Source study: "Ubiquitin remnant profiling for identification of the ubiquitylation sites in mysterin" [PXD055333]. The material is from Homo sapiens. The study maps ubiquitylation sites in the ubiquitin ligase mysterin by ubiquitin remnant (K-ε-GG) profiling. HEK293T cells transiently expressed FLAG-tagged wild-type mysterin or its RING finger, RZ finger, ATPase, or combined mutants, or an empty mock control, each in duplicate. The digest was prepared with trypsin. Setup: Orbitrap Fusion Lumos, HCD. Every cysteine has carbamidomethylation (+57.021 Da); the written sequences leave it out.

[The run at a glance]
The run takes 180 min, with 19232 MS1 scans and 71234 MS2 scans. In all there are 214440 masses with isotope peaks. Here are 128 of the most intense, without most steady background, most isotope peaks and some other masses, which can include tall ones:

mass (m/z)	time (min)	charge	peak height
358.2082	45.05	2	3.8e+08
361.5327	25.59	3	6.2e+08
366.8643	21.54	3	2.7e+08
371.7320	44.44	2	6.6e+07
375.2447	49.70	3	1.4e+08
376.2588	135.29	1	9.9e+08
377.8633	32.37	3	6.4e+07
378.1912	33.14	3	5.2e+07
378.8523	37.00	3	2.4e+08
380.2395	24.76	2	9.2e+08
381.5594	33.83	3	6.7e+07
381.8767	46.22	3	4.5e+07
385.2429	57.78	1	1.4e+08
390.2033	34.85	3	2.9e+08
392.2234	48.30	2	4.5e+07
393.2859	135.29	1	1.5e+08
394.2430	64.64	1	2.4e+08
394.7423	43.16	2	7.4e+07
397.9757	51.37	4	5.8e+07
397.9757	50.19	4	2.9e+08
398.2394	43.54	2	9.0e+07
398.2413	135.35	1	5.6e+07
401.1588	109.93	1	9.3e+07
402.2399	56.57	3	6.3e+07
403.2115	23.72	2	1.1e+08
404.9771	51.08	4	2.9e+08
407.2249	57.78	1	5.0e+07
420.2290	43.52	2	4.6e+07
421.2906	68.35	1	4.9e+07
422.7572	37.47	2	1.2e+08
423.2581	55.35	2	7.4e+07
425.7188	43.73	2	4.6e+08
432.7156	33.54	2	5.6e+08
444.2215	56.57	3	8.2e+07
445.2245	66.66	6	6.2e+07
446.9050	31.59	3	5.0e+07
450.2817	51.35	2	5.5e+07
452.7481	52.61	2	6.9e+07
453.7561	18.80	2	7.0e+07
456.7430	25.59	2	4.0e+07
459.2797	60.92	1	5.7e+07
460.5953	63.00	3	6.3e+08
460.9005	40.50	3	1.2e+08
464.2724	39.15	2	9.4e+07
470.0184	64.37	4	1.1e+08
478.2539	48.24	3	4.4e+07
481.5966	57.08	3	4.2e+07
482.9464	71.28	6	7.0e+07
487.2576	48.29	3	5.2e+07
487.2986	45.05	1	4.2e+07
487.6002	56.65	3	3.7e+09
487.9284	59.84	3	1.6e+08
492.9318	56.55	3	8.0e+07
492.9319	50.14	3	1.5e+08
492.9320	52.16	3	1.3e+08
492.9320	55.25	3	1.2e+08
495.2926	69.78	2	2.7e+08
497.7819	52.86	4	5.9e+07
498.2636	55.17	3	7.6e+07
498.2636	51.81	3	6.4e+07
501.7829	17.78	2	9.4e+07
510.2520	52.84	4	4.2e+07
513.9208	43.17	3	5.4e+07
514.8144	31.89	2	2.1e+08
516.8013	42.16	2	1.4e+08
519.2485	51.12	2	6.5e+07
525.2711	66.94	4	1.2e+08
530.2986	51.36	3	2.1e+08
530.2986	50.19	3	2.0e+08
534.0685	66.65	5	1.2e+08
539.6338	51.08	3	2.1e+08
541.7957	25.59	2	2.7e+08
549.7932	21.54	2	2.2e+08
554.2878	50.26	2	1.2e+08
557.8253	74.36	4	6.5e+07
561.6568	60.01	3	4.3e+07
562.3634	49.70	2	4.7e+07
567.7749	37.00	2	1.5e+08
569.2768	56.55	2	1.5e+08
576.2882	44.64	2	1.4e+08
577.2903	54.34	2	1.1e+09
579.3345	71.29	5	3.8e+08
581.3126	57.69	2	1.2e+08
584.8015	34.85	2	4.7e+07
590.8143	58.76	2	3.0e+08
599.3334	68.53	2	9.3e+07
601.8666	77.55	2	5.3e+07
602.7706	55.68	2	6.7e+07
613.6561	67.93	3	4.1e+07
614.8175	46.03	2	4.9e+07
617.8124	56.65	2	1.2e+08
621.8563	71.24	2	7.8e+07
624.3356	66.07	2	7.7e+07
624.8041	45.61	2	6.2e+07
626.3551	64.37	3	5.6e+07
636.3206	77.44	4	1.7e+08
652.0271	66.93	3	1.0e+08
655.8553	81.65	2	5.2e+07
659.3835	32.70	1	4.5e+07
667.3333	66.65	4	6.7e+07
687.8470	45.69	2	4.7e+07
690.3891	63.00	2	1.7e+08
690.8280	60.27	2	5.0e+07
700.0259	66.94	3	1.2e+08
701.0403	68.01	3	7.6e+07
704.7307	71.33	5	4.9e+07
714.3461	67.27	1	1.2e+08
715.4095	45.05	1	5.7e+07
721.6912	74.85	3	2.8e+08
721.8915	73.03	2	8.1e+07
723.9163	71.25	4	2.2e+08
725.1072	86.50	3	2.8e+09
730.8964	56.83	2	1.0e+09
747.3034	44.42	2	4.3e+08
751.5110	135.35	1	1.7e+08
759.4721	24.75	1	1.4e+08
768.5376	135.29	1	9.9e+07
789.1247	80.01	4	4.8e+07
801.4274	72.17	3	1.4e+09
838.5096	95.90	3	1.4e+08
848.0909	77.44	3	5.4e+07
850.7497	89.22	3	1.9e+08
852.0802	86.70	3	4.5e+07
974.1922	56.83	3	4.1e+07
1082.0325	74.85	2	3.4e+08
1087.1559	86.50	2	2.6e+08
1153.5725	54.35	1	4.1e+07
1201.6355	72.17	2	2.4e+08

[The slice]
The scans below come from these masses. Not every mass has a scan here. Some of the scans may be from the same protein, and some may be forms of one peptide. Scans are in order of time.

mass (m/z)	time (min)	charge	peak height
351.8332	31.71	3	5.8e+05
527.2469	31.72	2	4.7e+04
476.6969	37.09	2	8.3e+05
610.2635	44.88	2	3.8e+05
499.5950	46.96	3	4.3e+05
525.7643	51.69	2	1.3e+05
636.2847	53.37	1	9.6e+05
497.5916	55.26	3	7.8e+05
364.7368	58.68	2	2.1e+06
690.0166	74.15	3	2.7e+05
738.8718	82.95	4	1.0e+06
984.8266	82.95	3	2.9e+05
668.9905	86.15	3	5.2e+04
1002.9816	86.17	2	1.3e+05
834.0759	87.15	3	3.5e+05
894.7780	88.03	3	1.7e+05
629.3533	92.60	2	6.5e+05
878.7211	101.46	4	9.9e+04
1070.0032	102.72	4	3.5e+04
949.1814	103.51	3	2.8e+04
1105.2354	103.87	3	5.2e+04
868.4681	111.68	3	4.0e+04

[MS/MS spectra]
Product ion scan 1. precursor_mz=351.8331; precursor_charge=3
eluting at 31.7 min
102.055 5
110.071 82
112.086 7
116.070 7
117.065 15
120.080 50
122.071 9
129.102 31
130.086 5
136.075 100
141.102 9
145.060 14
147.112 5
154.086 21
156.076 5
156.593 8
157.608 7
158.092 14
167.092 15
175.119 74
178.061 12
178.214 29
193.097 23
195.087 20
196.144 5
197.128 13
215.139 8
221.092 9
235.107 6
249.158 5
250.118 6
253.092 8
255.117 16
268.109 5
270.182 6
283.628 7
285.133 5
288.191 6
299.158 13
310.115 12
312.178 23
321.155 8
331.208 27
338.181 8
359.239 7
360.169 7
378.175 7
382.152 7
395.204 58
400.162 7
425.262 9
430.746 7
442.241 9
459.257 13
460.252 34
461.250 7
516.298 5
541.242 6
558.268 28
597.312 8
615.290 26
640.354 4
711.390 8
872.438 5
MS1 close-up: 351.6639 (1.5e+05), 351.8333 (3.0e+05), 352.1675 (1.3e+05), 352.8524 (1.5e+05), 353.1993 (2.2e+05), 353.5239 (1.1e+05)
Sequences that fit:
1. GHDFHEGVR (confidence 95%)
Source protein: 3-hydroxyisobutyryl-CoA hydrolase, mitochondrial (HIBCH, Q6NVY1)
Matched peaks:
* 110.07 = H immonium
* 175.12 = y1
* 120.08 = F immonium
* 460.25 = y4
* 331.21 = y3
* 195.09 = b2
* 167.09 = a2
* 158.09 = y1-NH3
* 299.16 = y5^2+
* 310.12 = b3
* 442.24 = y4-H2O
* 597.31 = y5
* 400.16 = int(HDF)
* 112.09 = R-NH3 immonium
* 102.06 = E immonium

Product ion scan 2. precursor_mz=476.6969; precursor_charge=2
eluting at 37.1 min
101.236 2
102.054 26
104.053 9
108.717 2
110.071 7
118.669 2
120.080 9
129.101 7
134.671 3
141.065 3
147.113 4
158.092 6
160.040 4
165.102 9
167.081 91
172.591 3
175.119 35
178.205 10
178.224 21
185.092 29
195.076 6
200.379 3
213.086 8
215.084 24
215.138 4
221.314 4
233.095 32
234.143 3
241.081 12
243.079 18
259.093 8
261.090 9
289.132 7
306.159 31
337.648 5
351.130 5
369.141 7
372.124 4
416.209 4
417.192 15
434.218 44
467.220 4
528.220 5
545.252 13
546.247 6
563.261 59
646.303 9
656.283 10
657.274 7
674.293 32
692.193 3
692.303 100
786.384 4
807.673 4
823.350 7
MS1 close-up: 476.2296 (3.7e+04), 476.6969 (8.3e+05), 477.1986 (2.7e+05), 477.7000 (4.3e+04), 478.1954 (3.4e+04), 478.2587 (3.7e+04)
Sequences that fit:
1. EMEEQMR (confidence 99%)
Source protein: Splicing factor, proline- and glutamine-rich (SFPQ, P23246)
Matched peaks:
* 692.30 = y5
* 563.26 = y4
* 434.22 = y3
* 175.12 = y1
* 674.29 = y5-H2O
* 233.10 = a2
* 306.16 = y2
* 102.05 = a1
* 243.08 = b2-H2O
* 417.19 = y3-NH3
* 545.25 = y4-H2O
* 241.08 = int(EE-H2O)
* 104.05 = M immonium
* 261.09 = b2
* 259.09 = int(EE)
* 289.13 = y2-NH3
* 823.35 = y6
* 158.09 = y1-NH3
* 337.65 = y5-H2O^2+
* 416.21 = y3-H2O
* 372.12 = b3-H2O

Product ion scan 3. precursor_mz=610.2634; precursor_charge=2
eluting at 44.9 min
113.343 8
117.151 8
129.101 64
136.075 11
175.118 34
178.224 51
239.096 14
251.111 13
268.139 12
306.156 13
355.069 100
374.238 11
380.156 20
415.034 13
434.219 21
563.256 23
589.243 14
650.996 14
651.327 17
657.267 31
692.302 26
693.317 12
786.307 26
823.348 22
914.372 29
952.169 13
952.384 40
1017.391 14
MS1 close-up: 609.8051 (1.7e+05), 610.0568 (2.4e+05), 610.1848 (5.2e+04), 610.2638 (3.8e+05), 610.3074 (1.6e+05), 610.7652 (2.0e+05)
Against scan 2, the neutral mass is about 267.13 Da heavier. The peaks in common include that scan's y1, y2, y3, y4, y5 and y6.
Sequences that fit:
1. (-17.03)-QREMEEQMR (confidence 99%)
Source protein: Splicing factor, proline- and glutamine-rich (SFPQ, P23246)
Matched peaks:
* 952.38 = y7
* 175.12 = y1
* 657.27 = b5
* 914.37 = b7
* 692.30 = y5
* 786.31 = b6
* 563.26 = y4
* 823.35 = y6
* 434.22 = y3
* 380.16 = b3-NH3
* 251.11 = b2-NH3
* 306.16 = y2
* 268.14 = b2

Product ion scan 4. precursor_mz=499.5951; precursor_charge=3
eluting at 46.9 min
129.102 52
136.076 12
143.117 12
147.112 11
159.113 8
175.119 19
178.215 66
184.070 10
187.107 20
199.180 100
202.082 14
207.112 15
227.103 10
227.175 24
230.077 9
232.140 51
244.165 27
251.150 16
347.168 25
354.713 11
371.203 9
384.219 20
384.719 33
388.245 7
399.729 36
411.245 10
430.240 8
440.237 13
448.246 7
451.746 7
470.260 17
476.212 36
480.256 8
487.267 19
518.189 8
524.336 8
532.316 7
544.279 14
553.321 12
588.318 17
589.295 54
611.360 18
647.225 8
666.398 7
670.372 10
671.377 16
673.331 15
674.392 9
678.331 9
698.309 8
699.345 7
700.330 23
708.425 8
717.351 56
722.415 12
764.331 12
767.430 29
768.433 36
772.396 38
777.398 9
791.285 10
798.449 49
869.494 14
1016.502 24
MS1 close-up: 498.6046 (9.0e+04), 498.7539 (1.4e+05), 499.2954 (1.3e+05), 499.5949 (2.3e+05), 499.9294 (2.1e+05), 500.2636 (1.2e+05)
Sequences that fit: no reliable match

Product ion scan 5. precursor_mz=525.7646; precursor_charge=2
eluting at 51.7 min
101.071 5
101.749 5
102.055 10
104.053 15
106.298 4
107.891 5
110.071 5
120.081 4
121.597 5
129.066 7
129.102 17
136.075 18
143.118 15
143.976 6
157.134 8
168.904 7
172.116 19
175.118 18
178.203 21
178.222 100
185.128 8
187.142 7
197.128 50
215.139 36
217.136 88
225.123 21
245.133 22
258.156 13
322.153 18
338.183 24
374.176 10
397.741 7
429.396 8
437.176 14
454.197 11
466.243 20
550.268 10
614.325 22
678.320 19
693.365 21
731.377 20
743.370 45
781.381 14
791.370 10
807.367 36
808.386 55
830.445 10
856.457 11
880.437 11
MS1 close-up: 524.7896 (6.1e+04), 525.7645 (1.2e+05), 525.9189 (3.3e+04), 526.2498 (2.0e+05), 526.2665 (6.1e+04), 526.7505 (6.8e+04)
Sequences that fit:
1. ELDNLQYR (confidence 85%)
Source protein: Serine/threonine-protein kinase TAO2 (TAOK2, Q9UL54) (or a close relative)
Matched peaks:
* 808.39 = y6
* 215.14 = a2
* 338.18 = y2
* 225.12 = b2-H2O
* 693.37 = y5
* 466.24 = y3
* 136.08 = Y immonium
* 175.12 = y1
* 454.20 = b4-H2O
* 102.06 = a1
* 791.37 = y6-NH3
* 101.07 = Q immonium

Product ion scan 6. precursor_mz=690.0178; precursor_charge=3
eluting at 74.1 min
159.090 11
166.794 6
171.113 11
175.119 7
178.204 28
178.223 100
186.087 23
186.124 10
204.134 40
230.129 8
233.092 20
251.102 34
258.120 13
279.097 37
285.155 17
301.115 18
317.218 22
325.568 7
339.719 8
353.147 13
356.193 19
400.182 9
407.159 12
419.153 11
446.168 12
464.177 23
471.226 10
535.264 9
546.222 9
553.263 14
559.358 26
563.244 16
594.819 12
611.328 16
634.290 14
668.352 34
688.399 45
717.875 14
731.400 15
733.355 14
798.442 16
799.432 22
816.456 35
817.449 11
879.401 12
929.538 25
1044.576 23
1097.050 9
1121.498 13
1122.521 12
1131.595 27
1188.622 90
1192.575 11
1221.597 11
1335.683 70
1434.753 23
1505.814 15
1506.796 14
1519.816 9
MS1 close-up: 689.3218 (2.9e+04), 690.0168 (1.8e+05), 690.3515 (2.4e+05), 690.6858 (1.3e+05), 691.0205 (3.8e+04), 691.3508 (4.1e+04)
Sequences that fit:
1. YDGQVAVFGSDLQEK(+114.04)LGK (confidence 99%)
Source protein: Ubiquitin-like modifier-activating enzyme 1 (UBA1, P22314)
Matched peaks:
* 1188.62 = y10
* 1335.68 = y11
* 688.40 = y5
* 204.13 = y2
* 279.10 = b2
* 816.46 = y6
* 668.35 = y11^2+
* 251.10 = a2
* 1131.60 = y9
* 559.36 = y4
* 929.54 = y7
* 1044.58 = y8
* 186.09 = int(GQ)
* 464.18 = b4
* 1434.75 = y12
* 317.22 = y3
* 799.43 = y6-NH3
* 356.19 = int(GQVA)
* 301.12 = int(DGQ)
* 285.16 = int(GQV)
* 563.24 = b5
* 798.44 = y6-H2O
* 1505.81 = y13
* 733.36 = b7
* 634.29 = b6
* 717.88 = y12^2+
* 1121.50 = b11-H2O
* 594.82 = y10^2+
* 446.17 = b4-H2O
* 171.11 = int(VA)
* 186.12 = y2-H2O
* 546.22 = b5-NH3
* 400.18 = int(DGQV)

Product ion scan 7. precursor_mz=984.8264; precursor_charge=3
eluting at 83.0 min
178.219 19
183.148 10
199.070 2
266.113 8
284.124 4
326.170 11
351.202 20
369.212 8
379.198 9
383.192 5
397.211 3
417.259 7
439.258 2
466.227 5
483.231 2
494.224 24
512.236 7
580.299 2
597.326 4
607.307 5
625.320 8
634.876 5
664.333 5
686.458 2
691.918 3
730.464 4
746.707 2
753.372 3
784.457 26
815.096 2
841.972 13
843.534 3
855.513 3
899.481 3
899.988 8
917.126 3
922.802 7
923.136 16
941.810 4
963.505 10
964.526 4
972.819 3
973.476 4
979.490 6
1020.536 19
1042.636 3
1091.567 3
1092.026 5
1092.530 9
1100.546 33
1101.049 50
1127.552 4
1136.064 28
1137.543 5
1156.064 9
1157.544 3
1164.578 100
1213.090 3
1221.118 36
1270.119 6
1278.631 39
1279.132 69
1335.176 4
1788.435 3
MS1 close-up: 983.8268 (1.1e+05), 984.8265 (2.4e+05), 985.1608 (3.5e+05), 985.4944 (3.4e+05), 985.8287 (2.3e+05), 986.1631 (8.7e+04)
Sequences that fit:
1. EGPIDLGACNQDDWISAVRPVIEK(+114.04)R (confidence 99%)
Source protein: Ubiquitin carboxyl-terminal hydrolase isozyme L5 (UCHL5, Q9Y5K5)
Matched peaks:
* 1164.58 = y19^2+
* 1279.13 = y21^2+ iso1
* 1101.05 = y17^2+ iso1
* 1278.63 = y21^2+
* 1221.12 = y20^2+
* 1100.55 = y17^2+
* 1136.06 = y18^2+
* 784.46 = y12^2+
* 494.22 = b5-H2O
* 1020.54 = y16^2+
* 923.14 = y23^3+ iso1
* 841.97 = y13^2+
* 326.17 = int(PID)
* 963.51 = y15^2+
* 1156.06 = y19-NH3^2+
* 379.20 = b4-H2O
* 1092.53 = y17-NH3^2+ iso1
* 266.11 = b3-H2O
* 369.21 = a4
* 625.32 = b6
* 512.24 = b5
* 922.80 = y23^3+
* 417.26 = y2
* 1270.12 = y21-NH3^2+
* 383.19 = int(GPID)
* 634.88 = y10^2+
* 607.31 = b6-H2O
* 664.33 = b7-H2O
* 1092.03 = y17-NH3^2+
* 284.12 = b3
* 597.33 = a6
* 1127.55 = y18-NH3^2+
* 941.81 = y24^3+
* 1335.18 = y22^2+
* 899.48 = y14^2+
* 397.21 = b4
* 855.51 = y6
* 753.37 = b8
* 439.26 = int(PIDL)

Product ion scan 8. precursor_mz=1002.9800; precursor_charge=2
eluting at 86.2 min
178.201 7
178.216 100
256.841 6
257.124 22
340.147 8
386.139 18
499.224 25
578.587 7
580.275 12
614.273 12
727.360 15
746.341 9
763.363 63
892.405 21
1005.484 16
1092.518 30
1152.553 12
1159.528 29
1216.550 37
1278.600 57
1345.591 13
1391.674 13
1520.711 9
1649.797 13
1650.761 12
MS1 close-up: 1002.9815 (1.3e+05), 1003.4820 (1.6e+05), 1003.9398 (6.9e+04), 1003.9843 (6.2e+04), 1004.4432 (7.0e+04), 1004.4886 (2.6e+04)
Sequences that fit:
1. GAQVEEIWSLEPENFEK (confidence 99%)
Source protein: Ubiquitin carboxyl-terminal hydrolase isozyme L5 (UCHL5, Q9Y5K5)
Matched peaks:
* 763.36 = y6
* 1278.60 = y10
* 1092.52 = y9
* 257.12 = b3
* 892.41 = y7
* 1005.48 = y8
* 727.36 = b7
* 1391.67 = y11
* 614.27 = b6
* 746.34 = y6-NH3
* 1520.71 = y12

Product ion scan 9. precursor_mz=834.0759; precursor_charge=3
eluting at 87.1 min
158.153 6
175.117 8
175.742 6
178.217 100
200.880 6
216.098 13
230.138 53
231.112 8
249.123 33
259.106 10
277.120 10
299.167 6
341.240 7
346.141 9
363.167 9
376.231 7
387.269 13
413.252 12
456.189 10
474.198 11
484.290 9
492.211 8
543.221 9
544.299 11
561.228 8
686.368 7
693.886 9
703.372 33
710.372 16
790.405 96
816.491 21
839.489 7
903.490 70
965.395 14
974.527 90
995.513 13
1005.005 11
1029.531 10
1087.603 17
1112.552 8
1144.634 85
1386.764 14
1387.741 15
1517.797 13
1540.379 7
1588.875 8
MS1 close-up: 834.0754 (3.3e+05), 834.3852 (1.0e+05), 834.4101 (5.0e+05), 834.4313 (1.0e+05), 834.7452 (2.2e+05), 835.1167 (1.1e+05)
Sequences that fit:
1. EFSQSFDAAMK(+114.04)GLALSNSDVIR (confidence 99%)
Source protein: Ubiquitin carboxyl-terminal hydrolase isozyme L5 (UCHL5, Q9Y5K5)
Matched peaks:
* 790.41 = y7
* 974.53 = y9
* 1144.63 = y11
* 903.49 = y8
* 703.37 = y6
* 249.12 = a2
* 1087.60 = y10
* 965.40 = b9-H2O
* 1386.76 = y12
* 1517.80 = y13
* 216.10 = int(SQ)
* 387.27 = y3
* 413.25 = int(K(+114.04)GL)
* 1005.01 = y18^2+
* 474.20 = b4-H2O
* 544.30 = y10^2+
* 277.12 = b2
* 259.11 = b2-H2O
* 346.14 = b3-H2O
* 484.29 = y4-H2O
* 693.89 = y12^2+
* 363.17 = int(FSQ)
* 561.23 = b5-H2O
* 175.12 = y1
* 1588.88 = y14
* 492.21 = b4
* 1112.55 = y20^2+

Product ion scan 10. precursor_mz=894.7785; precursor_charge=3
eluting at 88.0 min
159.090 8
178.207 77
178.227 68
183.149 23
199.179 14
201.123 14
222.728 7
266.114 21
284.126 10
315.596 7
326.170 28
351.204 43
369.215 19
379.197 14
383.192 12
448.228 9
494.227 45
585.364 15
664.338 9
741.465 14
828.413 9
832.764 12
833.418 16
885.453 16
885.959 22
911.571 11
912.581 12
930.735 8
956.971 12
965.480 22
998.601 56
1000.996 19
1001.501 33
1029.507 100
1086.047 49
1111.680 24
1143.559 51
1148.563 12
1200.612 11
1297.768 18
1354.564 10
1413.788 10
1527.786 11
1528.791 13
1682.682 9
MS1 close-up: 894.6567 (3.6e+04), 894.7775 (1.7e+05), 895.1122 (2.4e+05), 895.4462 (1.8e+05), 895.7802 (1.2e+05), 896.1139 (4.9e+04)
Compared with scan 7, the neutral mass is about 270.14 Da lighter. Shared peaks include that scan's b3. Moved by the same mass, divided by the ion's charge: that scan's y6 to 585.36 (y5 here), y16^2+ to 885.45 (y15^2+ here), y17^2+ to 965.48 (y16^2+ here), y18^2+ to 1001.00 (y17^2+ here), y19^2+ to 1029.51 (y18^2+ here).
Sequences that fit:
1. EGPIDLGACNQDDWISAVRPVIEK (confidence 99%)
Source protein: Ubiquitin carboxyl-terminal hydrolase isozyme L5 (UCHL5, Q9Y5K5)
Matched peaks:
* 1029.51 = y18^2+
* 998.60 = y9
* 1143.56 = y20^2+
* 1086.05 = y19^2+
* 494.23 = b5-H2O
* 1001.50 = y17^2+ iso1
* 326.17 = int(PID)
* 1111.68 = y10
* 965.48 = y16^2+
* 885.96 = y15^2+ iso1
* 266.11 = b3-H2O
* 1001.00 = y17^2+
* 1297.77 = y11
* 885.45 = y15^2+
* 585.36 = y5
* 741.47 = y6
* 201.12 = int(IS)
* 379.20 = b4-H2O
* 912.58 = y8 iso1
* 956.97 = y16-NH3^2+
* 383.19 = int(GPID)
* 832.76 = y22^3+
* 911.57 = y8
* 284.13 = b3
* 664.34 = b7-H2O
* 159.09 = W immonium

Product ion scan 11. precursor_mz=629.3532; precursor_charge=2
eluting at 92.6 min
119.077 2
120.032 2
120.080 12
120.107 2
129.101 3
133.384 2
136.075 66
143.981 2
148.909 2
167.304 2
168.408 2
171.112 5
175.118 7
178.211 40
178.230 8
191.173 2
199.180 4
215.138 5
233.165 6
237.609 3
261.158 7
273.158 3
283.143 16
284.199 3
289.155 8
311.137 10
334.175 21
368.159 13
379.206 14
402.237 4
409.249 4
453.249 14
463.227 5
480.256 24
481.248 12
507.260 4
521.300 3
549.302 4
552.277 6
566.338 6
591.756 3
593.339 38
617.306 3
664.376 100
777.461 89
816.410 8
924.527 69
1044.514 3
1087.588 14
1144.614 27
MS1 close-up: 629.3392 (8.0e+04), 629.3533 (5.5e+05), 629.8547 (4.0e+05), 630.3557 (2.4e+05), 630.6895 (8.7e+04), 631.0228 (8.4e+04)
Sequences that fit:
1. LGYFLALTGFR (confidence 99%)
Source protein: 3-hydroxyisobutyryl-CoA hydrolase, mitochondrial (HIBCH, Q6NVY1)
Matched peaks:
* 664.38 = y6
* 777.46 = y7
* 924.53 = y8
* 136.08 = Y immonium
* 593.34 = y5
* 1144.61 = y10
* 480.26 = y4
* 334.18 = b3
* 283.14 = int(YF-CO)
* 379.21 = y3
* 453.25 = a4
* 1087.59 = y9
* 368.16 = int(GYF)
* 120.08 = F immonium
* 481.25 = b4
* 311.14 = int(YF)
* 261.16 = int(FL)
* 175.12 = y1
* 233.17 = int(FL-CO)
* 215.14 = int(LT)
* 171.11 = b2
* 463.23 = b4-H2O

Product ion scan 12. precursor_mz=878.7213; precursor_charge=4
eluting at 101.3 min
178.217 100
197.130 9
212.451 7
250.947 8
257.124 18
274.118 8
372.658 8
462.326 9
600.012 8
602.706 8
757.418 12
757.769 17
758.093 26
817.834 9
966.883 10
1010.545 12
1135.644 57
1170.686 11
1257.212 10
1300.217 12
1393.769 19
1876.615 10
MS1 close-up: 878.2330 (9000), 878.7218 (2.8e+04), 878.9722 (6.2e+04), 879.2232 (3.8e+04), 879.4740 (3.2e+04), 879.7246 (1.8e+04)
Sequences that fit:
1. GAQVEEIWSLEPENFEK(+114.04)LKPVHGLIFLFK (confidence 35%)
2. GAQVEEIWSLEPENFEKLK(+114.04)PVHGLIFLFK (confidence 25%)
Localization is not certain.
Source protein: Ubiquitin carboxyl-terminal hydrolase isozyme L5 (UCHL5, Q9Y5K5), if the peptide is right
Matched peaks under the best match:
* 1135.64 = y18^2+
* 257.12 = b3
* 1300.22 = y21^2+
* 757.42 = y18^3+
* 1170.69 = y10
* 966.88 = y23^3+

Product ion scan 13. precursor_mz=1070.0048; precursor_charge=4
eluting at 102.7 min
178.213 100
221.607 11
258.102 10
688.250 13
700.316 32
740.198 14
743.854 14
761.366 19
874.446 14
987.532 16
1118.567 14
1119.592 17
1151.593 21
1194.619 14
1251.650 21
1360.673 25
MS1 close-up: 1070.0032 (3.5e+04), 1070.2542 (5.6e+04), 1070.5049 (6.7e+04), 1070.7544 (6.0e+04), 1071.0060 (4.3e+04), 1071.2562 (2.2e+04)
Sequences that fit:
1. QLAEEEPMDTDQGNSMLSAIQSEVAK(+114.04)NQMLIEEEVQK (confidence 60%)
Source protein: Ubiquitin carboxyl-terminal hydrolase isozyme L5 (UCHL5, Q9Y5K5), if the peptide is right
Matched peaks:
* 700.32 = b6
* 1360.67 = y11
* 761.37 = y6
* 987.53 = y8
* 1118.57 = y9
* 1194.62 = y20^2+
* 874.45 = y7

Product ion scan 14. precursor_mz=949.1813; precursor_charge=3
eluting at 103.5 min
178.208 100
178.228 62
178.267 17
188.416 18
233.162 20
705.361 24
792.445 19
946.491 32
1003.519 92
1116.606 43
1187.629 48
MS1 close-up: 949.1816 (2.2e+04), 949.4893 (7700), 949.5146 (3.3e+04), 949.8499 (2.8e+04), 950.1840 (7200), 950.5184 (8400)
Sequences that fit:
1. K(+114.04)LAYVAAGDLAPINAFIGGLAAQEVMK (confidence 60%)
Source protein: Ubiquitin-like modifier-activating enzyme 1 (UBA1, P22314), if the peptide is right
Matched peaks:
* 1003.52 = b9
* 1187.63 = b11
* 1116.61 = b10
* 946.49 = y9
* 705.36 = y6

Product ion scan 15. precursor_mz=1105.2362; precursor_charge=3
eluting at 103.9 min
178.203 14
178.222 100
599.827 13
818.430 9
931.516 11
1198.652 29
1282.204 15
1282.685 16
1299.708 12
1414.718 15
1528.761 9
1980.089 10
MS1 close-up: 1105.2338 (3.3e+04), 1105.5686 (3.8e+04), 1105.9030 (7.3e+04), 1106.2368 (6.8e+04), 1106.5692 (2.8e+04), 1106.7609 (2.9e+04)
Sequences that fit:
1. FMCAQLPNPVLDSISIIDTPGILSGEK(+114.04)QR (confidence 60%)
Source protein: EH domain-containing protein 1 (EHD1, Q9H4M9), if the peptide is right
Matched peaks:
* 1198.65 = y10
* 1282.69 = y11-NH3
* 1282.20 = y23^2+
* 1414.72 = y12
* 599.83 = y10^2+
* 1299.71 = y11

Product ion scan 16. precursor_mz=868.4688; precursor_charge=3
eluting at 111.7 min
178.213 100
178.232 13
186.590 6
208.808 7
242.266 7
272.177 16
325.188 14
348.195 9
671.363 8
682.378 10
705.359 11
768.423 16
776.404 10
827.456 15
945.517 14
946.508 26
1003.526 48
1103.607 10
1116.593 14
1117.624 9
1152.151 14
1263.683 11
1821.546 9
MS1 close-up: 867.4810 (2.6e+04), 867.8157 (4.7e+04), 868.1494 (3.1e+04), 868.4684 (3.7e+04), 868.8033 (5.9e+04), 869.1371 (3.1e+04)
Sequences that fit:
1. LAYVAAGDLAPINAFIGGLAAQEVMK (confidence 90%)
Source protein: Ubiquitin-like modifier-activating enzyme 1 (UBA1, P22314)
Matched peaks:
* 1003.53 = y10
* 946.51 = y9
* 1116.59 = y11
* 945.52 = b10
* 325.19 = int(PIN)
* 1263.68 = y12
* 705.36 = y6
* 776.40 = y7
* 348.20 = b3

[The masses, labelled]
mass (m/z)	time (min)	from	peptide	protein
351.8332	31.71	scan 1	GHDFHEGVR	HIBCH
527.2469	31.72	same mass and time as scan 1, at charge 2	GHDFHEGVR	HIBCH
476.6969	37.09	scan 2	EMEEQMR	SFPQ
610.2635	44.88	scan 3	(-17.03)-QREMEEQMR	SFPQ
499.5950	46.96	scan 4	unknown	-
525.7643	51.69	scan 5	ELDNLQYR	TAOK2 (or a close relative)
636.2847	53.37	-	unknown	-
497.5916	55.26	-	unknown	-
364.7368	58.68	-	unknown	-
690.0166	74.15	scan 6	YDGQVAVFGSDLQEK(+114.04)LGK	UBA1
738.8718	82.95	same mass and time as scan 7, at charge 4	EGPIDLGACNQDDWISAVRPVIEK(+114.04)R	UCHL5
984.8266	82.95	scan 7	EGPIDLGACNQDDWISAVRPVIEK(+114.04)R	UCHL5
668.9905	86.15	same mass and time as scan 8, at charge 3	GAQVEEIWSLEPENFEK	UCHL5
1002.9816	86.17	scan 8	GAQVEEIWSLEPENFEK	UCHL5
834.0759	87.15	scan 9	EFSQSFDAAMK(+114.04)GLALSNSDVIR	UCHL5
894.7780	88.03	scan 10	EGPIDLGACNQDDWISAVRPVIEK	UCHL5
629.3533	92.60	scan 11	LGYFLALTGFR	HIBCH
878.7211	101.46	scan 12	GAQVEEIWSLEPENFEK(+114.04)LKPVHGLIFLFK (only a guess)	UCHL5, if the peptide is right
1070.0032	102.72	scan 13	QLAEEEPMDTDQGNSMLSAIQSEVAK(+114.04)NQMLIEEEVQK (uncertain)	UCHL5, if the peptide is right
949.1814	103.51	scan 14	K(+114.04)LAYVAAGDLAPINAFIGGLAAQEVMK (uncertain)	UBA1, if the peptide is right
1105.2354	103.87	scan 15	FMCAQLPNPVLDSISIIDTPGILSGEK(+114.04)QR (uncertain)	EHD1, if the peptide is right
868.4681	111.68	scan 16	LAYVAAGDLAPINAFIGGLAAQEVMK	UBA1

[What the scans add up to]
- Scans 1 and 11: 2 peptides of 3-hydroxyisobutyryl-CoA hydrolase, mitochondrial (HIBCH, Q6NVY1). These scans cover residues 191-201 and 339-347 of its 386 residues.
- Scans 2 and 3: 2 peptides of Splicing factor, proline- and glutamine-rich (SFPQ, P23246). These scans cover residues 582-590 of its 707 residues.
- Scans 6 and 16: 2 peptides of Ubiquitin-like modifier-activating enzyme 1 (UBA1, P22314). These scans cover residues 386-411 and 451-468 of its 1058 residues. Scan 14 may belong here too.
- Scans 7, 8, 9 and 10: 4 peptides of Ubiquitin carboxyl-terminal hydrolase isozyme L5 (UCHL5, Q9Y5K5). These scans cover residues 29-45, 116-137 and 183-207 of its 329 residues. Scans 12 and 13 may belong here too.